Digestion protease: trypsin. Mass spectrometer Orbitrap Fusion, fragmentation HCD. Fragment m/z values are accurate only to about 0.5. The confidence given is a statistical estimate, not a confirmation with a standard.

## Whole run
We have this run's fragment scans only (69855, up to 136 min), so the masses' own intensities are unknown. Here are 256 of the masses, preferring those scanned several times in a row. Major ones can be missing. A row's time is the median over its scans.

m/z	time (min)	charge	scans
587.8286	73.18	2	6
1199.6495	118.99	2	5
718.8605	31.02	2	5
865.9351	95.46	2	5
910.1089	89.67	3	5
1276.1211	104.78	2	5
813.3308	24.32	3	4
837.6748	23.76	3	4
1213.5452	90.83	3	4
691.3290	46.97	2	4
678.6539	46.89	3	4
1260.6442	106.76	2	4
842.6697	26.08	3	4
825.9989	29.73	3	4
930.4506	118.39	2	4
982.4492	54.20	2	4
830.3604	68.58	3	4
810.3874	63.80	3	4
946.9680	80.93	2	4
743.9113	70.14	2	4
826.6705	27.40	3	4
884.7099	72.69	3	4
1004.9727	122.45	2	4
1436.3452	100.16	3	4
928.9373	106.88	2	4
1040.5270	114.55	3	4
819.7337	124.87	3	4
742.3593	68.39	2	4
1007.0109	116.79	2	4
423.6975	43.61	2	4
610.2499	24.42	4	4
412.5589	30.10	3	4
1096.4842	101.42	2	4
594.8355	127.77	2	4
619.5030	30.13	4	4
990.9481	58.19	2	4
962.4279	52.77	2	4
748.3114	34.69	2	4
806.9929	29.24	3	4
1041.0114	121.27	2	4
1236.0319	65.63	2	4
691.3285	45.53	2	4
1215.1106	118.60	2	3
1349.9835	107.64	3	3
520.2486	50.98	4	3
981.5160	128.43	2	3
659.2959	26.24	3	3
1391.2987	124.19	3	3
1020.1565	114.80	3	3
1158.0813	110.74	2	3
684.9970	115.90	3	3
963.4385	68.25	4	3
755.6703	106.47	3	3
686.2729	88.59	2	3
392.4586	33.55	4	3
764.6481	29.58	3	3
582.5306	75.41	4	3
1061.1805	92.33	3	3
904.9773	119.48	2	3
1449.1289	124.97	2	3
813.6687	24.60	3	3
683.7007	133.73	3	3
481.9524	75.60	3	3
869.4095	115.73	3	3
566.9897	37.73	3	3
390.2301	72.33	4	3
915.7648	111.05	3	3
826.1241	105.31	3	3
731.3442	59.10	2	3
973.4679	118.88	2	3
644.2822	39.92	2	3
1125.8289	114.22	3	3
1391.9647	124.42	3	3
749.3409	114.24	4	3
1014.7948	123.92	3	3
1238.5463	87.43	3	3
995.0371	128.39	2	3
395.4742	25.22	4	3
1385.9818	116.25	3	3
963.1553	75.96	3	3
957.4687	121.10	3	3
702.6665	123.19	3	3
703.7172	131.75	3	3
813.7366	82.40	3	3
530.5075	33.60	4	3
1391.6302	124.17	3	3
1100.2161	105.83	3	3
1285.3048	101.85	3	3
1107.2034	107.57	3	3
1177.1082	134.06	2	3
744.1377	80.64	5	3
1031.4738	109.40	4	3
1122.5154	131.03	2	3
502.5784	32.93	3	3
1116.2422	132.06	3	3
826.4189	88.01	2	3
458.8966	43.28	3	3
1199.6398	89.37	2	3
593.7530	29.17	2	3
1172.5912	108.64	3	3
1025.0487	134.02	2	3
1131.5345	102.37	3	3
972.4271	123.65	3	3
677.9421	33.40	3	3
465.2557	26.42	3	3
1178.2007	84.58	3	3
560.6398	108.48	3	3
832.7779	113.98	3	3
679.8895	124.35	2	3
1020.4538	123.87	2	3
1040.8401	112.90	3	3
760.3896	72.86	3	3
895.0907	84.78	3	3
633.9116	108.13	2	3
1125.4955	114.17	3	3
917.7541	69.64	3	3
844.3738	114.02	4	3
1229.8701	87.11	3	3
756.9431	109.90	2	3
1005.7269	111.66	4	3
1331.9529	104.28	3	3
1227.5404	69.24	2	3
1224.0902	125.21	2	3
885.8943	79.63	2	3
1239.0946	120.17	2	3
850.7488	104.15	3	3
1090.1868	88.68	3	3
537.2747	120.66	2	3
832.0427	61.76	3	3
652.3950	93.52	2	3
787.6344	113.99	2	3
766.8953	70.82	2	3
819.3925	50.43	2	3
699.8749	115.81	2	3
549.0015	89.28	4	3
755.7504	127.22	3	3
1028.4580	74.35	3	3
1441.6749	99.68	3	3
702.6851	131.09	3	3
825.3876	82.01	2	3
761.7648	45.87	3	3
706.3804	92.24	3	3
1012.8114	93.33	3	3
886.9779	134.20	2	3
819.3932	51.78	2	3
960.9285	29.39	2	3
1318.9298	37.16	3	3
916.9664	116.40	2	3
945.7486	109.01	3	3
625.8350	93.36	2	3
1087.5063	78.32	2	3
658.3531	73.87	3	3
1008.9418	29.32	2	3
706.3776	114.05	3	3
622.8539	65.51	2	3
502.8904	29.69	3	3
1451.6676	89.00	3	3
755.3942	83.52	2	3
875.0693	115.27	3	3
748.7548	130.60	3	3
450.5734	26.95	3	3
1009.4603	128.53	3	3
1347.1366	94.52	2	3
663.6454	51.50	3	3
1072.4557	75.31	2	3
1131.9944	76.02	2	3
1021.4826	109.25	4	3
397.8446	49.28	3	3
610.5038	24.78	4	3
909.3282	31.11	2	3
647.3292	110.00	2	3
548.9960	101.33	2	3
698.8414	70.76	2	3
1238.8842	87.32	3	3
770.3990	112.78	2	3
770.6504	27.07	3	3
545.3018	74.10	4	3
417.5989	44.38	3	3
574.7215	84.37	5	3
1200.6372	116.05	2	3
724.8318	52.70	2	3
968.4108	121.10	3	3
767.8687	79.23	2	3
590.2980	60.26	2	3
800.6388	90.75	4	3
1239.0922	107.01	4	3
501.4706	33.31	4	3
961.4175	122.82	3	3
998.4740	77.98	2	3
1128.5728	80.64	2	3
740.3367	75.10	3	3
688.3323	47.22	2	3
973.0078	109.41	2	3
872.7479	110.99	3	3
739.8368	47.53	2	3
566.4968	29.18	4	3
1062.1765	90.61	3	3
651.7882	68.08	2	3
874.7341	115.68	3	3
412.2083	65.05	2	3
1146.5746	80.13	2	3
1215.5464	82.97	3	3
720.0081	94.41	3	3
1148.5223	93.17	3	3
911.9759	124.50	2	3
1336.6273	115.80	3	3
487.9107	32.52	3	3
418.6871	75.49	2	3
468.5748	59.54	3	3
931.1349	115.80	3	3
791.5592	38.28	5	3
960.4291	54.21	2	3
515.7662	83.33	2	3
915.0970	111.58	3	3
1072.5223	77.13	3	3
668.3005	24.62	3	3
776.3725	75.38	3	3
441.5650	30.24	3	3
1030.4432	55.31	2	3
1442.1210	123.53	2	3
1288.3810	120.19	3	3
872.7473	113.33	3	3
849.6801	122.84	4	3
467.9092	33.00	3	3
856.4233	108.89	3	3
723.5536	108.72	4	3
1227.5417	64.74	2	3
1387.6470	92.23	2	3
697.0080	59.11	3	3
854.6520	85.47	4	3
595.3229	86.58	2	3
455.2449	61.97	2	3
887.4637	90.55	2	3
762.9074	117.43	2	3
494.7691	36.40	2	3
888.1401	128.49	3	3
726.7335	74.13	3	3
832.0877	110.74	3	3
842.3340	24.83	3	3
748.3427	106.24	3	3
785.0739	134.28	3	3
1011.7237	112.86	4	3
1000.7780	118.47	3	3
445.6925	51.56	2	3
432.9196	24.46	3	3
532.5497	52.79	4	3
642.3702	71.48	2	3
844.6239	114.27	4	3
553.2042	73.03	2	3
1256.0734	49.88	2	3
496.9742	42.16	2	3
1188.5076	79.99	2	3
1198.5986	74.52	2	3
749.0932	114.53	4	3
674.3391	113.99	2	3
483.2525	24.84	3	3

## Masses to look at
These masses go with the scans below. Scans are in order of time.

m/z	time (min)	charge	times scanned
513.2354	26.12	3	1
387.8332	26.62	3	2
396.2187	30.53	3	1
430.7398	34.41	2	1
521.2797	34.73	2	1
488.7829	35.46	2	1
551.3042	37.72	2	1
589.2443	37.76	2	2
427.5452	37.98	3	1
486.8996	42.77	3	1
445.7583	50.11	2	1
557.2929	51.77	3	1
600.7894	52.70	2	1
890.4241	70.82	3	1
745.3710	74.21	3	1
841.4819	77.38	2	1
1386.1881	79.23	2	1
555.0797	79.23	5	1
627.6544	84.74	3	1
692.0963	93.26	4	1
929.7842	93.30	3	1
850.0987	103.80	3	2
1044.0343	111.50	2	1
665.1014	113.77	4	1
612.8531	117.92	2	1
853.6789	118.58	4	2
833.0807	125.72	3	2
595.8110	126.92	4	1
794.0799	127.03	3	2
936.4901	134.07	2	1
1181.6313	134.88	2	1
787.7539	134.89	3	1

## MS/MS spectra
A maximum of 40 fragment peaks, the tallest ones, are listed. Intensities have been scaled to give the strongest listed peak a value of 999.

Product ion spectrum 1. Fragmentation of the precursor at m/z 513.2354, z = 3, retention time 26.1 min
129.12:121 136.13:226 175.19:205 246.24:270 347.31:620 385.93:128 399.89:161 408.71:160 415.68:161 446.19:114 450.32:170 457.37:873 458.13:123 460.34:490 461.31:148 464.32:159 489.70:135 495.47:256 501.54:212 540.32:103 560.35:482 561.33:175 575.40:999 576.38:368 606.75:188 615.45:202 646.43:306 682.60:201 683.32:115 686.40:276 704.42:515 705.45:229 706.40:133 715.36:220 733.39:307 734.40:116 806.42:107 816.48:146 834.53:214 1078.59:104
Matched peaks: 175.19 -> y1+ | 246.24 -> y2+ | 347.31 -> y3+ | 408.71 -> b8-H2O++ | 460.34 -> y4+ | 461.31 -> y4+ isotope | 575.40 -> y5+ | 576.38 -> y5+ isotope | 646.43 -> b6+ | 682.60 -> b13++ | 686.40 -> y6-H2O+ | 704.42 -> y6+ | 705.45 -> y6+ isotope | 715.36 -> b7-H2O+ | 733.39 -> b7+ | 734.40 -> b7+ isotope | 834.53 -> b8+ | 1078.59 -> b10+
ID: MERGN[+0.9840]GSTEDLTAR
Confidence: very likely

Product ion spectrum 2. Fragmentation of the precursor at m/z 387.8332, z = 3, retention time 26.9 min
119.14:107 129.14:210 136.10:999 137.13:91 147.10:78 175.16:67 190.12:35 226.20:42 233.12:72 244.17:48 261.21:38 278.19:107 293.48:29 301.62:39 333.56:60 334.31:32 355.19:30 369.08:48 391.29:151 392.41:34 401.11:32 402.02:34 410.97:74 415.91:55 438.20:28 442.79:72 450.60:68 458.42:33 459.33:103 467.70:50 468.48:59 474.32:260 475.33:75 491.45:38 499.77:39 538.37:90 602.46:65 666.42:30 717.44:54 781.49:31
Matched peaks: 136.10 -> Y immonium | 175.16 -> y1+ | 278.19 -> y2+ or b2+ | 391.29 -> y3+ | 392.41 -> y3+ isotope | 499.77 -> y8++ | 538.37 -> y4+ | 666.42 -> y5+ | 781.49 -> y6+
ID: YNCDKM[+15.9949]ICR
Confidence: very likely

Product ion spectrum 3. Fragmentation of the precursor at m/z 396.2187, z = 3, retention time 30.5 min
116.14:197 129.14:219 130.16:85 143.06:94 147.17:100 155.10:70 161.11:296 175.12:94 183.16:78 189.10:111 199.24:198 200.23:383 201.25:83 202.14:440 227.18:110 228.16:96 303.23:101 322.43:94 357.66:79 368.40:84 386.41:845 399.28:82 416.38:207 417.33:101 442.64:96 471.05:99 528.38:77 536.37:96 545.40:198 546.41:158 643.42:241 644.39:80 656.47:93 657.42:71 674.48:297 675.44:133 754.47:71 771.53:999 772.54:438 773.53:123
Matched peaks: 129.14 -> y1-H2O+ | 147.17 -> y1+ | 161.11 -> a2+ | 189.10 -> b2+ | 303.23 -> b3+ or y2+ | 386.41 -> y6++ or b7++ | 399.28 -> b4-NH3+ or y3-NH3+ | 416.38 -> y3+ | 528.38 -> y4-NH3+ | 545.40 -> y4+ | 656.47 -> y5-H2O+ | 674.48 -> y5+ | 675.44 -> y5+ isotope | 771.53 -> y6+ | 772.54 -> y6+ isotope
ID: TSNLPEELRK
Confidence: near certain

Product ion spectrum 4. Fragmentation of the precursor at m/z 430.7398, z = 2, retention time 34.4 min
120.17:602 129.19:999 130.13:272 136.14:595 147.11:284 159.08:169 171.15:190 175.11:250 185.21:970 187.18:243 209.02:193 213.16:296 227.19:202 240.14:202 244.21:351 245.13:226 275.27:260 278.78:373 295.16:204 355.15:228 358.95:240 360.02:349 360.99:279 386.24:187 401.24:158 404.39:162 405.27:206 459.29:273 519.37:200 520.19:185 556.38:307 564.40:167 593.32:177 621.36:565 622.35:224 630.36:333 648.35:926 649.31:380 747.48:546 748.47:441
Matched peaks: 129.19 -> y1-H2O+ | 147.11 -> y1+ | 185.21 -> a2+ | 213.16 -> b2+ | 275.27 -> y2+ | 386.24 -> y3-H2O+ | 404.39 -> y3+ | 519.37 -> y4+ | 648.35 -> y5+ | 649.31 -> y5+ isotope | 747.48 -> y6+
ID: IVEDEKK
Confidence: near certain

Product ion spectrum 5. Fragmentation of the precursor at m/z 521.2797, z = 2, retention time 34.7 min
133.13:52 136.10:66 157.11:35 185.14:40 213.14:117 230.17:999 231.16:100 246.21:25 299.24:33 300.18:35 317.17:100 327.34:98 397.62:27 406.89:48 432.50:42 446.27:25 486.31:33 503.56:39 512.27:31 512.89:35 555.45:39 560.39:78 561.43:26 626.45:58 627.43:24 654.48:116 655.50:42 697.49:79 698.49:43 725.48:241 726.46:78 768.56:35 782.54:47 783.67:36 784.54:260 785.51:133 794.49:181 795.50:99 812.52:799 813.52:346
Matched peaks: 133.13 -> y1+ | 213.14 -> y2-NH3+ | 230.17 -> y2+ | 300.18 -> y3-NH3+ | 317.17 -> y3+ | 327.34 -> b3+ | 555.45 -> b5+ | 626.45 -> a6+ | 654.48 -> b6+ | 655.50 -> b6+ isotope | 725.48 -> b7+ | 726.46 -> b7+ isotope | 784.54 -> a8+ | 794.49 -> b8-H2O+ | 812.52 -> b8+ | 813.52 -> b8+ isotope
ID: IGRPMVASPN
Confidence: near certain

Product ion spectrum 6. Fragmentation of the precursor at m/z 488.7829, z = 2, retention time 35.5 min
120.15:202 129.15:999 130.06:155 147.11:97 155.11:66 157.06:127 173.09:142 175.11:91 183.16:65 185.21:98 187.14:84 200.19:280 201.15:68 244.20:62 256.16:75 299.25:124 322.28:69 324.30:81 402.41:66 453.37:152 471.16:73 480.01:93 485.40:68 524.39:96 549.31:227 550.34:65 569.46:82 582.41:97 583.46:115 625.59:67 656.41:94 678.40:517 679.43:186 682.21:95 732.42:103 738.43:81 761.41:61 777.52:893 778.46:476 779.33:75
Matched peaks: 120.15 -> F immonium | 157.06 -> y1-H2O+ | 175.11 -> y1+ | 183.16 -> b2-NH3+ | 200.19 -> b2+ | 299.25 -> b3+ | 402.41 -> y3+ | 453.37 -> y7++ | 480.01 -> p-H2O++ | 549.31 -> y4+ | 550.34 -> y4+ isotope | 678.40 -> y5+ | 679.43 -> y5+ isotope | 777.52 -> y6+ | 778.46 -> y6+ isotope
ID: AKVEFNIR
Confidence: very likely

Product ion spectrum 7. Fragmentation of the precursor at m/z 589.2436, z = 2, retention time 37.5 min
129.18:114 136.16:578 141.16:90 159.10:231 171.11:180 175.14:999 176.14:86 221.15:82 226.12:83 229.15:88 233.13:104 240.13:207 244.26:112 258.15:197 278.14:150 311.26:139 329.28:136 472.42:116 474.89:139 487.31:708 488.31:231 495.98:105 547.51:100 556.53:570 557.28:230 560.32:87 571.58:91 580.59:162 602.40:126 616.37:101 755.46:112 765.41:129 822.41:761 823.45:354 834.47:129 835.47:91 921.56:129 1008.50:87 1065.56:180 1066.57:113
Matched peaks: -
ID: unassigned

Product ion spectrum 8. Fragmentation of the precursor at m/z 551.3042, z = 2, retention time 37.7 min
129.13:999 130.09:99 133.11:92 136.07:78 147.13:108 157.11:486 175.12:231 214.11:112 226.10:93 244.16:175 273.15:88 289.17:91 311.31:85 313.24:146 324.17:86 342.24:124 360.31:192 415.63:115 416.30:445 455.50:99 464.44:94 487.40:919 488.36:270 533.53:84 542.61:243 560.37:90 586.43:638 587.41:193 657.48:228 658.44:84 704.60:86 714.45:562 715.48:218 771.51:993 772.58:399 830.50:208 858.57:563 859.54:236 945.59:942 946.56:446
Matched peaks: 129.13 -> a2+ | 157.11 -> b2+ | 175.12 -> y1+ | 226.10 -> b3-H2O+ | 244.16 -> b3+ | 313.24 -> b4-H2O+ | 342.24 -> y3-NH3+ | 360.31 -> a5+ | 416.30 -> y4+ | 487.40 -> y5+ | 488.36 -> y5+ isotope | 542.61 -> p-H2O++ | 586.43 -> y6+ | 587.41 -> y6+ isotope | 657.48 -> y7+ | 658.44 -> y7+ isotope | 714.45 -> y8+ | 715.48 -> y8+ isotope | 771.51 -> y9+ | 772.58 -> y9+ isotope | 858.57 -> y10+ | 859.54 -> y10+ isotope | 945.59 -> y11+ | 946.56 -> y11+ isotope
ID: GVSSGGAVAGALR
Confidence: near certain

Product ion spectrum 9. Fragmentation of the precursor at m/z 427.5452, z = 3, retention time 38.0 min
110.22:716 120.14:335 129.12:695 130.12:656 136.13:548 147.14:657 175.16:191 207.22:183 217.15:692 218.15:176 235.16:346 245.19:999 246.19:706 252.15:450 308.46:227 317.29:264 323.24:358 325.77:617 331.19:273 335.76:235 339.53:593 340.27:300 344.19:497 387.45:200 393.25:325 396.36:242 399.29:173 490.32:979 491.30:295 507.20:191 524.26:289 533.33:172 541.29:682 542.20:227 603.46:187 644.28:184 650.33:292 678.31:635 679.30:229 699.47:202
Matched peaks: 110.22 -> H immonium | 120.14 -> F immonium | 129.12 -> y1-H2O+ | 147.14 -> y1+ | 246.19 -> y2+ | 252.15 -> b2+ | 323.24 -> b3+ | 339.53 -> b6++ | 344.19 -> y9+++ | 393.25 -> y3+ | 396.36 -> b7++ | 490.32 -> y4+ | 491.30 -> y4+ isotope | 541.29 -> b5+ | 542.20 -> b5+ isotope | 603.46 -> y5+ | 678.31 -> b6+ | 679.30 -> b6+ isotope
ID: NHACDHLPFVK
Confidence: very likely

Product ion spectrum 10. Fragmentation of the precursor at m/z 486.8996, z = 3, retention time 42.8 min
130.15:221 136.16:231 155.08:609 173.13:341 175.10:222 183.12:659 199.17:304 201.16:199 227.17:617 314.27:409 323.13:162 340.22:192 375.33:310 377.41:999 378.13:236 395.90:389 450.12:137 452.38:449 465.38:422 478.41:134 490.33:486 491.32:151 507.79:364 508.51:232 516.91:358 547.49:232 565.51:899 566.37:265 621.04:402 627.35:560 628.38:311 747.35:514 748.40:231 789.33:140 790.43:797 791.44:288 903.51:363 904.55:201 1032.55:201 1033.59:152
Matched peaks: 136.16 -> Y immonium | 173.13 -> a2+ | 175.10 -> y1+ | 183.12 -> b2-H2O+ | 201.16 -> b2+ | 314.27 -> y5++ | 375.33 -> y3+ | 377.41 -> y9+++ | 395.90 -> y6++ | 452.38 -> y7++ | 490.33 -> y4+ | 491.32 -> y4+ isotope | 516.91 -> y8++ | 565.51 -> y9++ | 627.35 -> y5+ | 790.43 -> y6+ | 791.44 -> y6+ isotope | 903.51 -> y7+ | 904.55 -> y7+ isotope | 1032.55 -> y8+ | 1033.59 -> y8+ isotope
ID: EAEPEIYHDVTR
Confidence: near certain

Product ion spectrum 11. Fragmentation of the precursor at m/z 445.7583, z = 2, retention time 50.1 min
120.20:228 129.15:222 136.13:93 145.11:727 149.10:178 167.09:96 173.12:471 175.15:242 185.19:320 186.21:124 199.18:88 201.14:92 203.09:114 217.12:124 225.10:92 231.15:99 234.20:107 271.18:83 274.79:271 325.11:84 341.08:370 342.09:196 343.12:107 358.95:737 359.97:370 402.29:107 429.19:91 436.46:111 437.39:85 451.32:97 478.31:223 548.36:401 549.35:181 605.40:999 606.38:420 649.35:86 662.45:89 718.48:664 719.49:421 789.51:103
Matched peaks: 136.13 -> Y immonium | 145.11 -> a2+ | 173.12 -> b2+ | 175.15 -> y1+ | 271.18 -> y2-NH3+ | 274.79 -> y4++ | 451.32 -> y3+ | 548.36 -> y4+ | 549.35 -> y4+ isotope | 605.40 -> y5+ | 606.38 -> y5+ isotope | 718.48 -> y6+ | 789.51 -> y7+
ID: TALGPYIR
Confidence: near certain

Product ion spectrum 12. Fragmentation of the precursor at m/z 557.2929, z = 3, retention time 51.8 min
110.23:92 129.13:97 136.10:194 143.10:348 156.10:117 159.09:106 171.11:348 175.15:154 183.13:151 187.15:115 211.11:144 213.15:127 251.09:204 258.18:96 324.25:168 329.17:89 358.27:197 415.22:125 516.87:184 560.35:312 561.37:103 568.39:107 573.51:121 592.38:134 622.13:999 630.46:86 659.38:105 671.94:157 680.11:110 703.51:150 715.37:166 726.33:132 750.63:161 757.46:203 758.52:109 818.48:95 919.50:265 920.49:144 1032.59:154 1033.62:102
Matched peaks: 110.23 -> H immonium | 143.10 -> a2+ | 156.10 -> y1+ | 171.11 -> b2+ | 213.15 -> y2+ | 324.25 -> y3-H2O+ | 415.22 -> y11+++ | 516.87 -> y9++ | 573.51 -> y10++ | 592.38 -> y5+ | 622.13 -> y11++ | 715.37 -> y13++ | 750.63 -> y14++ | 919.50 -> y8+ | 920.49 -> y8+ isotope | 1032.59 -> y9+ | 1033.62 -> y9+ isotope
ID: VAAGEPLLAQQHIEGH
Confidence: near certain

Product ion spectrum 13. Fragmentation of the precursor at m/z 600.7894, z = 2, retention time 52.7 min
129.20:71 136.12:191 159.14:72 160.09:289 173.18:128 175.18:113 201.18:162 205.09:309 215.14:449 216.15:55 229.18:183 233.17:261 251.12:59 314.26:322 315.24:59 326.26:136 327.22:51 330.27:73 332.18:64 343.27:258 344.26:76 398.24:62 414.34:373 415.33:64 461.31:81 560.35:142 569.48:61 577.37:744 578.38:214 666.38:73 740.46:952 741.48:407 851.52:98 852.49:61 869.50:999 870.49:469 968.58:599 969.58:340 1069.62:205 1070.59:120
Matched peaks: 136.12 -> Y immonium | 175.18 -> y1+ | 205.09 -> a2+ | 215.14 -> b2-H2O+ | 229.18 -> y2-NH3+ | 233.17 -> b2+ | 314.26 -> b3-H2O+ | 326.26 -> y3-NH3+ | 332.18 -> b3+ | 343.27 -> y3+ | 414.34 -> y4+ | 415.33 -> y4+ isotope | 461.31 -> b4+ | 560.35 -> y5-NH3+ | 577.37 -> y5+ | 578.38 -> y5+ isotope | 740.46 -> y6+ | 741.48 -> y6+ isotope | 851.52 -> y7-H2O+ | 869.50 -> y7+ | 870.49 -> y7+ isotope | 968.58 -> y8+ | 969.58 -> y8+ isotope | 1069.62 -> y9+ | 1070.59 -> y9+ isotope
ID: MTVEYYAPAR
Confidence: near certain

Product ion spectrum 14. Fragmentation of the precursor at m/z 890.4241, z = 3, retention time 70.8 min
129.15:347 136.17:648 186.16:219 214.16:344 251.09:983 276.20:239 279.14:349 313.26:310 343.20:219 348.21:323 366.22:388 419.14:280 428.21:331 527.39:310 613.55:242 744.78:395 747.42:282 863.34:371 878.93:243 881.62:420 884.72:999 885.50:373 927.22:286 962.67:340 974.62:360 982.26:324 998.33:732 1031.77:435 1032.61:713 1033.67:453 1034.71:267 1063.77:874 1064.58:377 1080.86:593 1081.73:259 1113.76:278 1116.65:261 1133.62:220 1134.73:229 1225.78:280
Matched peaks: 129.15 -> y1-H2O+ | 884.72 -> p-H2O+++ | 927.22 -> y16++ | 962.67 -> y17++ or b18++ | 998.33 -> y18++ | 1063.77 -> y19++
ID: QSTQVMAASM[+15.9949]SAFDPLKNQDEINK
Confidence: long shot

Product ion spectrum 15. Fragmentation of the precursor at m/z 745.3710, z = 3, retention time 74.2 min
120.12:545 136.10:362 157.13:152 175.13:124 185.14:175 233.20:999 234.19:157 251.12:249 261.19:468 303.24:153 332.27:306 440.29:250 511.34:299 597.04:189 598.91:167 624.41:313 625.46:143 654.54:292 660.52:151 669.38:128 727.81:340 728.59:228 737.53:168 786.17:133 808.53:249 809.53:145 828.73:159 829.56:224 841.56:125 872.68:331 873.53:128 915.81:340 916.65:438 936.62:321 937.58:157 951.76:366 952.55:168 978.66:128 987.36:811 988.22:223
Matched peaks: 120.12 -> F immonium | 157.13 -> y1-H2O+ | 175.13 -> y1+ | 233.20 -> a2+ | 261.19 -> b2+ | 303.24 -> y2+ | 332.27 -> b3+ | 440.29 -> y3+ | 511.34 -> y4+ | 597.04 -> y12++ | 624.41 -> y5+ | 625.46 -> y5+ isotope | 654.54 -> y13++ | 727.81 -> y14++ | 737.53 -> y6+ | 808.53 -> y7+ | 809.53 -> y7+ isotope | 872.68 -> y17++ | 915.81 -> y18++ | 936.62 -> y9+ | 937.58 -> y9+ isotope | 951.76 -> y19++ | 987.36 -> y20++
ID: FIAASSSDFN[+0.9840]GAQGAAILAHQR via the M+1 peak
Confidence: very likely

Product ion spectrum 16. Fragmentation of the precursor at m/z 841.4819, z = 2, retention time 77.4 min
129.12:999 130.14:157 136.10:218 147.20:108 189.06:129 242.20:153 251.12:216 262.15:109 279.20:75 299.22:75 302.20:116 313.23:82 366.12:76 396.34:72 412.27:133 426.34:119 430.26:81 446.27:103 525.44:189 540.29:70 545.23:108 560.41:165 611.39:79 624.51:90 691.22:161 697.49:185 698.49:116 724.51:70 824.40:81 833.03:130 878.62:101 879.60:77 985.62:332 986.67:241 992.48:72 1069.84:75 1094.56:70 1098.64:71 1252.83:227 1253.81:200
Matched peaks: 129.12 -> y1-H2O+ | 147.20 -> y1+ | 189.06 -> b2+ | 262.15 -> y2+ | 302.20 -> b3+ | 412.27 -> b4-H2O+ | 430.26 -> b4+ | 446.27 -> y4+ | 545.23 -> y5+ | 691.22 -> y13++ | 697.49 -> b7+ | 985.62 -> y9+ | 986.67 -> y9+ isotope | 1098.64 -> y10+ | 1252.83 -> y12+ | 1253.81 -> y12+ isotope
ID: MGLKPGIPLTEVAIDK
Confidence: near certain

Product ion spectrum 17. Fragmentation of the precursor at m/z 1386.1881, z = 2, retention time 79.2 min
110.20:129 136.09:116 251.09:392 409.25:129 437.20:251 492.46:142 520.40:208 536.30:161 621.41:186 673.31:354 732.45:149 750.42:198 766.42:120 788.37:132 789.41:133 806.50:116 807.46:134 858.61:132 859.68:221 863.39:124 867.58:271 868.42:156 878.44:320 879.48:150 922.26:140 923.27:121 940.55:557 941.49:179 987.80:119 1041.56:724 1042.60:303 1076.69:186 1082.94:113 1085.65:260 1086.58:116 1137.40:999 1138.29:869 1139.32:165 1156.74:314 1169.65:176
Matched peaks: 110.20 -> H immonium | 136.09 -> Y immonium | 492.46 -> a5+ | 520.40 -> b5+ | 536.30 -> y4+ | 621.41 -> b6+ | 673.31 -> y5+ | 732.45 -> b7-H2O+ | 750.42 -> b7+ | 766.42 -> y13++ | 789.41 -> b8-H2O+ | 807.46 -> b8+ | 878.44 -> b9+ | 879.48 -> b9+ isotope | 940.55 -> y8+ | 941.49 -> y8+ isotope | 1041.56 -> y9+ or b10+ | 1156.74 -> y10+ | 1169.65 -> b11+
ID: IVGIHTEGAYQAIYVDTPGLHMEEK
Confidence: near certain

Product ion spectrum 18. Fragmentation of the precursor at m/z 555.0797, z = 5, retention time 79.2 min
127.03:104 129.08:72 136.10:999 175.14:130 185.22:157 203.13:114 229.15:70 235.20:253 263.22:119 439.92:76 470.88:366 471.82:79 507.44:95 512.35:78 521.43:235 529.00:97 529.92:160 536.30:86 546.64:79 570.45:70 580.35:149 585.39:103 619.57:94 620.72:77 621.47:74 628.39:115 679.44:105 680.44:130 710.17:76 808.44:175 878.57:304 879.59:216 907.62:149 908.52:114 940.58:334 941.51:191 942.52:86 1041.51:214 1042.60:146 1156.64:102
The same neutral mass as scan 17, at another charge and at about the same time. Shared peaks include that scan's b9+, y4+, y8+ and y10+.
Matched peaks: 129.08 -> y1-H2O+ | 136.10 -> Y immonium | 185.22 -> a2+ | 203.13 -> y3++ | 439.92 -> b9++ | 470.88 -> y8++ | 521.43 -> b10++ or y9++ | 536.30 -> y4+ | 585.39 -> b11++ | 628.39 -> y11++ | 710.17 -> y12++ | 808.44 -> b15++ | 878.57 -> b9+ | 879.59 -> b9+ isotope | 907.62 -> b17-H2O++ | 940.58 -> y8+ | 941.51 -> y8+ isotope | 1156.64 -> y10+
ID: IVGIHTEGAYQAIYVDTPGLHMEEK
Confidence: near certain

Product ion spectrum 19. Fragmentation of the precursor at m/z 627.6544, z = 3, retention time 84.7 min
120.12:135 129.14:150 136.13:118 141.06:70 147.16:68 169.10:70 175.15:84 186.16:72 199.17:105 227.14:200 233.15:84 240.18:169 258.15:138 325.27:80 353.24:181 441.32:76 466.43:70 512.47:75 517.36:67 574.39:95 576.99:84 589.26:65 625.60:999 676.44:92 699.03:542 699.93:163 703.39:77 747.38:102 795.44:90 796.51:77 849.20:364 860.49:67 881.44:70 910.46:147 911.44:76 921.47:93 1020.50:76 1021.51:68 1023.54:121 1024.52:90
Matched peaks: 120.12 -> F immonium | 136.13 -> Y immonium | 175.15 -> y1+ | 240.18 -> b2-H2O+ | 258.15 -> b2+ | 353.24 -> b3-H2O+ | 512.47 -> y8++ | 517.36 -> y4+ | 576.99 -> y9++ | 625.60 -> y10++ | 699.03 -> y11++ | 795.44 -> y6+ | 910.46 -> y7+ | 911.44 -> y7+ isotope | 1023.54 -> y8+ | 1024.52 -> y8+ isotope
ID: EQIIFPEIDYDKVDR via the M+1 peak
Confidence: very likely

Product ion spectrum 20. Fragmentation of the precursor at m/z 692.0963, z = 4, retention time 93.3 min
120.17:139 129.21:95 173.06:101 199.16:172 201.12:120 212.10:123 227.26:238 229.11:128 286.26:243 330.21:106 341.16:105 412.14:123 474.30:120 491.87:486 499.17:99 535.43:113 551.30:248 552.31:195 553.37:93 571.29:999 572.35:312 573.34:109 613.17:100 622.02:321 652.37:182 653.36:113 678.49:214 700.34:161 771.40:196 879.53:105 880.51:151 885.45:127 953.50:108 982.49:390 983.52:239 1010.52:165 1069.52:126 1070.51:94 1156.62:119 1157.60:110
Matched peaks: 173.06 -> a2+ | 201.12 -> b2+ | 474.30 -> y4+ | 491.87 -> y9++ | 535.43 -> y10++ | 571.29 -> y5+ or b5+ | 622.02 -> b12++ | 678.49 -> b13++ | 700.34 -> y6+ | 771.40 -> y7+ or b7+ | 879.53 -> y25+++ | 885.45 -> y8+ | 953.50 -> b9-H2O+ | 982.49 -> y9+ | 983.52 -> y9+ isotope | 1010.52 -> b10-H2O+ | 1069.52 -> y10+ | 1070.51 -> y10+ isotope
ID: EALEKAEEAGVDLVEISPNAEPPVCR
Confidence: very likely

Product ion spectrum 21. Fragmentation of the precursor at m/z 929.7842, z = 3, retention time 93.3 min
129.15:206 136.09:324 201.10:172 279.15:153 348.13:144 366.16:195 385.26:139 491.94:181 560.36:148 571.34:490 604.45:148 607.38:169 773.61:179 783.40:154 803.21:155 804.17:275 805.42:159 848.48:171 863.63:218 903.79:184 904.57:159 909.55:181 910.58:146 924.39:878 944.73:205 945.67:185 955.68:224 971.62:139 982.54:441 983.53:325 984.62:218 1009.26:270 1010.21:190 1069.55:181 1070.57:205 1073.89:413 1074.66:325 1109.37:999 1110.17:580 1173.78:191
Matched peaks: 201.10 -> b2+ | 491.94 -> y9++ | 571.34 -> y5+ or b5+ | 903.79 -> b17++ | 944.73 -> y18++ | 971.62 -> b9+ | 982.54 -> y9+ | 983.53 -> y9+ isotope | 1009.26 -> y19++ or b19++ | 1069.55 -> y10+ | 1073.89 -> y20++ | 1109.37 -> y21++ or b21++
ID: EALEKAEEAGVDLVEISPNAEPPVCR + a sodium ion in place of a proton (+21.982 Da) (site open)
Confidence: toss-up

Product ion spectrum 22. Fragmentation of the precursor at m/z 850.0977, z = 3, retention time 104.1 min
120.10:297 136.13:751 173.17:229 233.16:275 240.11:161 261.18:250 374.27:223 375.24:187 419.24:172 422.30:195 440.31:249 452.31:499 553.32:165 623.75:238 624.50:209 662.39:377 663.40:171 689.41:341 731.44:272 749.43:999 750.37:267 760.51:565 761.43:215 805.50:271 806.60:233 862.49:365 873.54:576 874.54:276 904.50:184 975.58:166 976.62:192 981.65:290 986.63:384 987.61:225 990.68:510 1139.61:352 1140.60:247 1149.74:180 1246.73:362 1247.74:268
Matched peaks: 120.10 -> F immonium | 136.13 -> Y immonium | 452.31 -> b4+ | 623.75 -> y11++ | 662.39 -> b6+ | 663.40 -> b6+ isotope | 689.41 -> y6+ | 731.44 -> b7-H2O+ | 749.43 -> b7+ | 750.37 -> b7+ isotope | 760.51 -> y7+ | 761.43 -> y7+ isotope | 873.54 -> y8+ | 874.54 -> y8+ isotope | 986.63 -> y9+ | 1139.61 -> b11+ | 1140.60 -> b11+ isotope | 1149.74 -> y10+ | 1246.73 -> y11+ | 1247.74 -> y11+ isotope
ID: HNTVPLSFADGYPYLLANEASLR
Confidence: near certain

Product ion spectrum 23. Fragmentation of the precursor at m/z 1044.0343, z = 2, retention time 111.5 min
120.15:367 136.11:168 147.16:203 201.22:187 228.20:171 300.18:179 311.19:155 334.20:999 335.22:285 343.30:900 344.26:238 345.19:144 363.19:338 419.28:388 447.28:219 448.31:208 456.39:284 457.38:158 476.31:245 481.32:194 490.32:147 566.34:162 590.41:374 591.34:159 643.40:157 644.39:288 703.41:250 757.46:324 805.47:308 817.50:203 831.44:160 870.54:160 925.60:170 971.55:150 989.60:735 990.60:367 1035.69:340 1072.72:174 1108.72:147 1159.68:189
Matched peaks: 136.11 -> Y immonium | 147.16 -> y1+ | 201.22 -> b2-H2O+ | 228.20 -> y2-H2O+ | 334.20 -> b3+ | 343.30 -> y3+ | 419.28 -> a4+ | 447.28 -> b4+ | 456.39 -> y4+ | 566.34 -> a5+ | 757.46 -> b6+ | 925.60 -> y8+ | 1072.72 -> y9+ | 1159.68 -> y10+
ID: FADIFYGNSFNNQLLPVK
Confidence: near certain

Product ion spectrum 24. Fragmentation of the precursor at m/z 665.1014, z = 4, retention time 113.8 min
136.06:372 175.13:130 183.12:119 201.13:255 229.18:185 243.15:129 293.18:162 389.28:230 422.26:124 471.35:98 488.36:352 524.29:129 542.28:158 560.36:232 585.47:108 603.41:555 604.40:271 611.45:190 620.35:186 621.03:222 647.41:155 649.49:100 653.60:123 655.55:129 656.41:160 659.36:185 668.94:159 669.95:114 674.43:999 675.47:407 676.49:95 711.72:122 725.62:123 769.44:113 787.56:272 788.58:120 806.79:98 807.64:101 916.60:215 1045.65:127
Matched peaks: 136.06 -> Y immonium | 175.13 -> y1+ | 201.13 -> a2+ | 229.18 -> b2+ | 389.28 -> y3+ | 471.35 -> b4+ or y4-NH3+ | 488.36 -> y4+ | 524.29 -> b5-H2O+ | 542.28 -> b5+ | 585.47 -> y5-H2O+ | 603.41 -> y5+ | 604.40 -> y5+ isotope | 611.45 -> b11-H2O++ | 620.35 -> b11++ | 655.55 -> b6+ | 656.41 -> y6-H2O+ | 668.94 -> b12++ | 674.43 -> y6+ | 675.47 -> y6+ isotope | 725.62 -> b13++ | 769.44 -> y7-H2O+ | 787.56 -> y7+ | 788.58 -> y7+ isotope | 916.60 -> y8+ | 1045.65 -> y9+
ID: EVLEALANERNPLYEEIADVTIR
Confidence: near certain

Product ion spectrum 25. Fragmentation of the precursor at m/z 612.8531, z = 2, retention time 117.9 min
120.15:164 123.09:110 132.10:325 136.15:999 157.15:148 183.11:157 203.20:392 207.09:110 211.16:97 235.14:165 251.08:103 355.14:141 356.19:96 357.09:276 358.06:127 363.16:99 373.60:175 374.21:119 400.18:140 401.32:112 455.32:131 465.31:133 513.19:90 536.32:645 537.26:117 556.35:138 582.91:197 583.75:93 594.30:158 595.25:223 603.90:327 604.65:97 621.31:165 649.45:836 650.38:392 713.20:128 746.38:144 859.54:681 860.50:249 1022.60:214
Matched peaks: 132.10 -> y1+ | 136.15 -> Y immonium | 203.20 -> y2+ | 211.16 -> b2-H2O+ | 465.31 -> b4+ | 536.32 -> b5+ | 537.26 -> b5+ isotope | 603.90 -> p-H2O++ | 649.45 -> b6+ | 650.38 -> b6+ isotope | 746.38 -> b7+ | 859.54 -> b8+ | 860.50 -> b8+ isotope | 1022.60 -> b9+
ID: DLVHAIPLYAI
Confidence: near certain

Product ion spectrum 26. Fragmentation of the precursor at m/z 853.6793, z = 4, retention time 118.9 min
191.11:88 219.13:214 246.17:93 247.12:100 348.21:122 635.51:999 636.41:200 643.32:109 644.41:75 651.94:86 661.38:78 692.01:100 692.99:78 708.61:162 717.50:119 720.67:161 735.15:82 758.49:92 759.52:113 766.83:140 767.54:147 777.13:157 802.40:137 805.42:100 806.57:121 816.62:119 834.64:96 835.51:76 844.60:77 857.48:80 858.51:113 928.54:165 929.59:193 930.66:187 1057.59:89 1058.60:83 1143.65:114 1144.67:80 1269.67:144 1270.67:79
Matched peaks: 191.11 -> a2+ | 219.13 -> b2+ | 246.17 -> y2+ | 348.21 -> b3+ | 635.51 -> y11++ | 643.32 -> y5+ | 692.01 -> y12++ | 717.50 -> b13++ | 720.67 -> y13++ | 766.83 -> b14++ | 777.13 -> y14++ | 805.42 -> b7+ | 816.62 -> b15++ | 834.64 -> y15++ | 928.54 -> y8+ | 1057.59 -> y9+ | 1269.67 -> y11+ | 1270.67 -> y11+ isotope
ID: M[+15.9949]AEQSLEAGHYSLVVLDLGLPDEDGLHFLAR
Confidence: near certain

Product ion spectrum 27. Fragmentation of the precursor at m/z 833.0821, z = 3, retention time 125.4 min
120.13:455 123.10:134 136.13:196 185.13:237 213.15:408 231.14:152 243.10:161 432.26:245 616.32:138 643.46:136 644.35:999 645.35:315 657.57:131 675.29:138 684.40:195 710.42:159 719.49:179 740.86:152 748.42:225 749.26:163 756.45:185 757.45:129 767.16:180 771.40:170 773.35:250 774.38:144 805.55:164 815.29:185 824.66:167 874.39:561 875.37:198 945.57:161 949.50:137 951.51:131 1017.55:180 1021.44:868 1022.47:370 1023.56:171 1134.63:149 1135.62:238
Matched peaks: 120.13 -> F immonium | 185.13 -> a2+ | 213.15 -> b2+ | 432.26 -> y4+ | 644.35 -> y6+ | 645.35 -> y6+ isotope | 684.40 -> b7+ | 740.86 -> y13++ | 773.35 -> y7+ | 774.38 -> y7+ isotope | 874.39 -> y8+ | 875.37 -> y8+ isotope | 1017.55 -> b10+ | 1021.44 -> y9+ | 1022.47 -> y9+ isotope | 1134.63 -> y10+
ID: VIITEGAFEGFQAIFTEPDGEAR
Confidence: very likely

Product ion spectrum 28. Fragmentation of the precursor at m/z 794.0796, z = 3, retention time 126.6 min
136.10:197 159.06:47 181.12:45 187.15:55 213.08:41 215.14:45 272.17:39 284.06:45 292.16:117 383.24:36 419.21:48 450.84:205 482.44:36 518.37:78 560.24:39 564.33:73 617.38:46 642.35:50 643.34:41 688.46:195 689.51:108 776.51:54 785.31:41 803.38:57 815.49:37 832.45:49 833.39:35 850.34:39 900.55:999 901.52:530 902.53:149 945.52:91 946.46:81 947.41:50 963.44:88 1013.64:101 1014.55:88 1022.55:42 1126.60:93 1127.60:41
Matched peaks: 136.10 -> Y immonium | 187.15 -> a2+ | 215.14 -> b2+ | 272.17 -> y2+ | 419.21 -> y3+ | 450.84 -> y8++ | 518.37 -> y4+ | 617.38 -> y5+ | 688.46 -> y6+ | 689.51 -> y6+ isotope | 803.38 -> y7+ | 832.45 -> b8-H2O+ | 850.34 -> b8+ | 900.55 -> y8+ | 901.52 -> y8+ isotope | 945.52 -> b9-H2O+ | 963.44 -> b9+ | 1013.64 -> y9+ | 1126.60 -> y10+ or b10+
ID: LTMSTDNSIYQLLPDAVVFPR
Confidence: near certain

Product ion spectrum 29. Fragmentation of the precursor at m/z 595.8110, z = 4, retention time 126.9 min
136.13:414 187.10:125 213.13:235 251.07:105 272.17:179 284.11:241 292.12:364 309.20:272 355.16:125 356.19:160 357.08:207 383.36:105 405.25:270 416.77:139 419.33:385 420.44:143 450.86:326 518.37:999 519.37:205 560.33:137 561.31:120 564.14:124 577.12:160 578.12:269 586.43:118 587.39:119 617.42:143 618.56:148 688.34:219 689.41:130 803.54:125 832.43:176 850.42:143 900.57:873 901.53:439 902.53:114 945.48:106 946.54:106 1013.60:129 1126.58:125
The same neutral mass as scan 28, in a different charge state and at about the same time. The peaks in common include that scan's y3+, y4+, y5+, y6+, y7+, y8+, y8++ and y9+.
Matched peaks: 136.13 -> Y immonium | 272.17 -> y2+ | 309.20 -> y5++ | 405.25 -> a4+ | 419.33 -> y3+ | 420.44 -> y3+ isotope | 450.86 -> y8++ | 518.37 -> y4+ | 519.37 -> y4+ isotope | 564.14 -> y10++ or b10++ | 617.42 -> y5+ | 688.34 -> y6+ | 803.54 -> y7+ | 832.43 -> b8-H2O+ | 850.42 -> b8+ | 900.57 -> y8+ | 901.53 -> y8+ isotope | 945.48 -> b9-H2O+ | 1013.60 -> y9+ | 1126.58 -> b10+
ID: LTMSTDNSIYQLLPDAVVFPR
Confidence: near certain

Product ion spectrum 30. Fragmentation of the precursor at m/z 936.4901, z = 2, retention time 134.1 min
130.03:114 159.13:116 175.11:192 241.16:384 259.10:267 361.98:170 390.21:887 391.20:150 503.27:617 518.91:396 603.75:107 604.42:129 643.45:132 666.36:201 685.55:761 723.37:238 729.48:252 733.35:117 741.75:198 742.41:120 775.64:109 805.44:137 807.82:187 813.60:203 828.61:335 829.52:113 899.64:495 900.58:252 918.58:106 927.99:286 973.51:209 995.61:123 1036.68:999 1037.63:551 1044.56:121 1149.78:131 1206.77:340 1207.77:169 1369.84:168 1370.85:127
Matched peaks: 130.03 -> b1+ | 175.11 -> y1+ | 241.16 -> b2-H2O+ | 259.10 -> b2+ | 390.21 -> b3+ | 391.20 -> b3+ isotope | 503.27 -> b4+ | 518.91 -> y9++ | 666.36 -> b5+ | 685.55 -> y12++ | 723.37 -> b6+ | 729.48 -> y6+ | 807.82 -> y14++ | 828.61 -> y7+ | 829.52 -> y7+ isotope | 899.64 -> y8+ | 900.58 -> y8+ isotope | 973.51 -> b8+ | 1036.68 -> y9+ | 1037.63 -> y9+ isotope | 1044.56 -> b9+ | 1149.78 -> y10+ | 1206.77 -> y11+ | 1207.77 -> y11+ isotope | 1369.84 -> y12+ | 1370.85 -> y12+ isotope
ID: [+42.0106]-SEMIYGIHAVQALLER
Confidence: near certain

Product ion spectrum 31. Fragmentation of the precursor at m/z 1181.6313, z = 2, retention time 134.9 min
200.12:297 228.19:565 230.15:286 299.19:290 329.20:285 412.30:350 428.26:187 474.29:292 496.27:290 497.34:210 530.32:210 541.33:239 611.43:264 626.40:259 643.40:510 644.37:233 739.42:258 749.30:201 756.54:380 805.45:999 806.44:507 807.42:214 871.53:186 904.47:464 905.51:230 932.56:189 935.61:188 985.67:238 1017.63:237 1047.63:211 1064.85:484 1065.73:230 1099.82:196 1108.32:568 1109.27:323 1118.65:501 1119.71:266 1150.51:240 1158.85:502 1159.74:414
Matched peaks: 200.12 -> b3+ | 299.19 -> b4+ | 412.30 -> b5+ | 474.29 -> y4+ | 626.40 -> a7+ | 932.56 -> y8+ | 1047.63 -> y9+ | 1118.65 -> y10+ | 1119.71 -> y10+ isotope
ID: GAAVIIESQFQVADLMVDLVSR via the M+1 peak
Confidence: very likely

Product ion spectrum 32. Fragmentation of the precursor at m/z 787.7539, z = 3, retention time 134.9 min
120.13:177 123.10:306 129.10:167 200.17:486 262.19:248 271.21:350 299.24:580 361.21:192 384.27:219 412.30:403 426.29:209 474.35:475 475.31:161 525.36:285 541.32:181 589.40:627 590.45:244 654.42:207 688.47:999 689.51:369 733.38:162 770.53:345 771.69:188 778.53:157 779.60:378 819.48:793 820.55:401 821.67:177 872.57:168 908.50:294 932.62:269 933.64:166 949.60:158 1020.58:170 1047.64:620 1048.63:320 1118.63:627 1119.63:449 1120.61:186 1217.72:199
Matched peaks: 120.13 -> F immonium | 129.10 -> b2+ | 200.17 -> b3+ | 262.19 -> y2+ | 271.21 -> a4+ | 299.24 -> b4+ | 361.21 -> y3+ | 384.27 -> a5+ | 412.30 -> b5+ | 474.35 -> y4+ | 475.31 -> y4+ isotope | 525.36 -> b6+ | 589.40 -> y5+ | 590.45 -> y5+ isotope | 654.42 -> b7+ | 688.47 -> y6+ | 689.51 -> y6+ isotope | 819.48 -> y7+ | 820.55 -> y7+ isotope | 932.62 -> y8+ | 933.64 -> y8+ isotope | 1047.64 -> y9+ | 1048.63 -> y9+ isotope | 1118.63 -> y10+ | 1119.63 -> y10+ isotope | 1217.72 -> y11+
ID: GAAVIIESQFQVADLMVDLVSR
Confidence: near certain

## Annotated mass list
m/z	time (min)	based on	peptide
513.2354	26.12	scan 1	MERGN[+0.9840]GSTEDLTAR
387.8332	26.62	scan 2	YNCDKM[+15.9949]ICR
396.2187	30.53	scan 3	TSNLPEELRK
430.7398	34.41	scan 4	IVEDEKK
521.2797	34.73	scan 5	IGRPMVASPN
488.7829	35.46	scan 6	AKVEFNIR
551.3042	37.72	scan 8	GVSSGGAVAGALR
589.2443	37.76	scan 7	unknown
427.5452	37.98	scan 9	NHACDHLPFVK
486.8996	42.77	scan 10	EAEPEIYHDVTR
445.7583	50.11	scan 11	TALGPYIR
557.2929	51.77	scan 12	VAAGEPLLAQQHIEGH
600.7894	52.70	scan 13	MTVEYYAPAR
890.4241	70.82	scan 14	QSTQVMAASM[+15.9949]SAFDPLKNQDEINK (only a guess)
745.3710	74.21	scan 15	FIAASSSDFN[+0.9840]GAQGAAILAHQR via the M+1 peak
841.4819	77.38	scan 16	MGLKPGIPLTEVAIDK
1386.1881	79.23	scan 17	IVGIHTEGAYQAIYVDTPGLHMEEK
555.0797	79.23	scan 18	IVGIHTEGAYQAIYVDTPGLHMEEK
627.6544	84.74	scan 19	EQIIFPEIDYDKVDR via the M+1 peak
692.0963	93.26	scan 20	EALEKAEEAGVDLVEISPNAEPPVCR
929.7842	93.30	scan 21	EALEKAEEAGVDLVEISPNAEPPVCR and a sodium ion in place of a proton (+21.982 Da), position not fixed by the fragments (only a guess)
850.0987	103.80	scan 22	HNTVPLSFADGYPYLLANEASLR
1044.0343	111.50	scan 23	FADIFYGNSFNNQLLPVK
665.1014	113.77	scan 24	EVLEALANERNPLYEEIADVTIR
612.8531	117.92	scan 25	DLVHAIPLYAI
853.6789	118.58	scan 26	M[+15.9949]AEQSLEAGHYSLVVLDLGLPDEDGLHFLAR
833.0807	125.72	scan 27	VIITEGAFEGFQAIFTEPDGEAR
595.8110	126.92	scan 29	LTMSTDNSIYQLLPDAVVFPR
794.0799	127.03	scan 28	LTMSTDNSIYQLLPDAVVFPR
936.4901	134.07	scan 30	[+42.0106]-SEMIYGIHAVQALLER
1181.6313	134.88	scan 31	GAAVIIESQFQVADLMVDLVSR via the M+1 peak
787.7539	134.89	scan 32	GAAVIIESQFQVADLMVDLVSR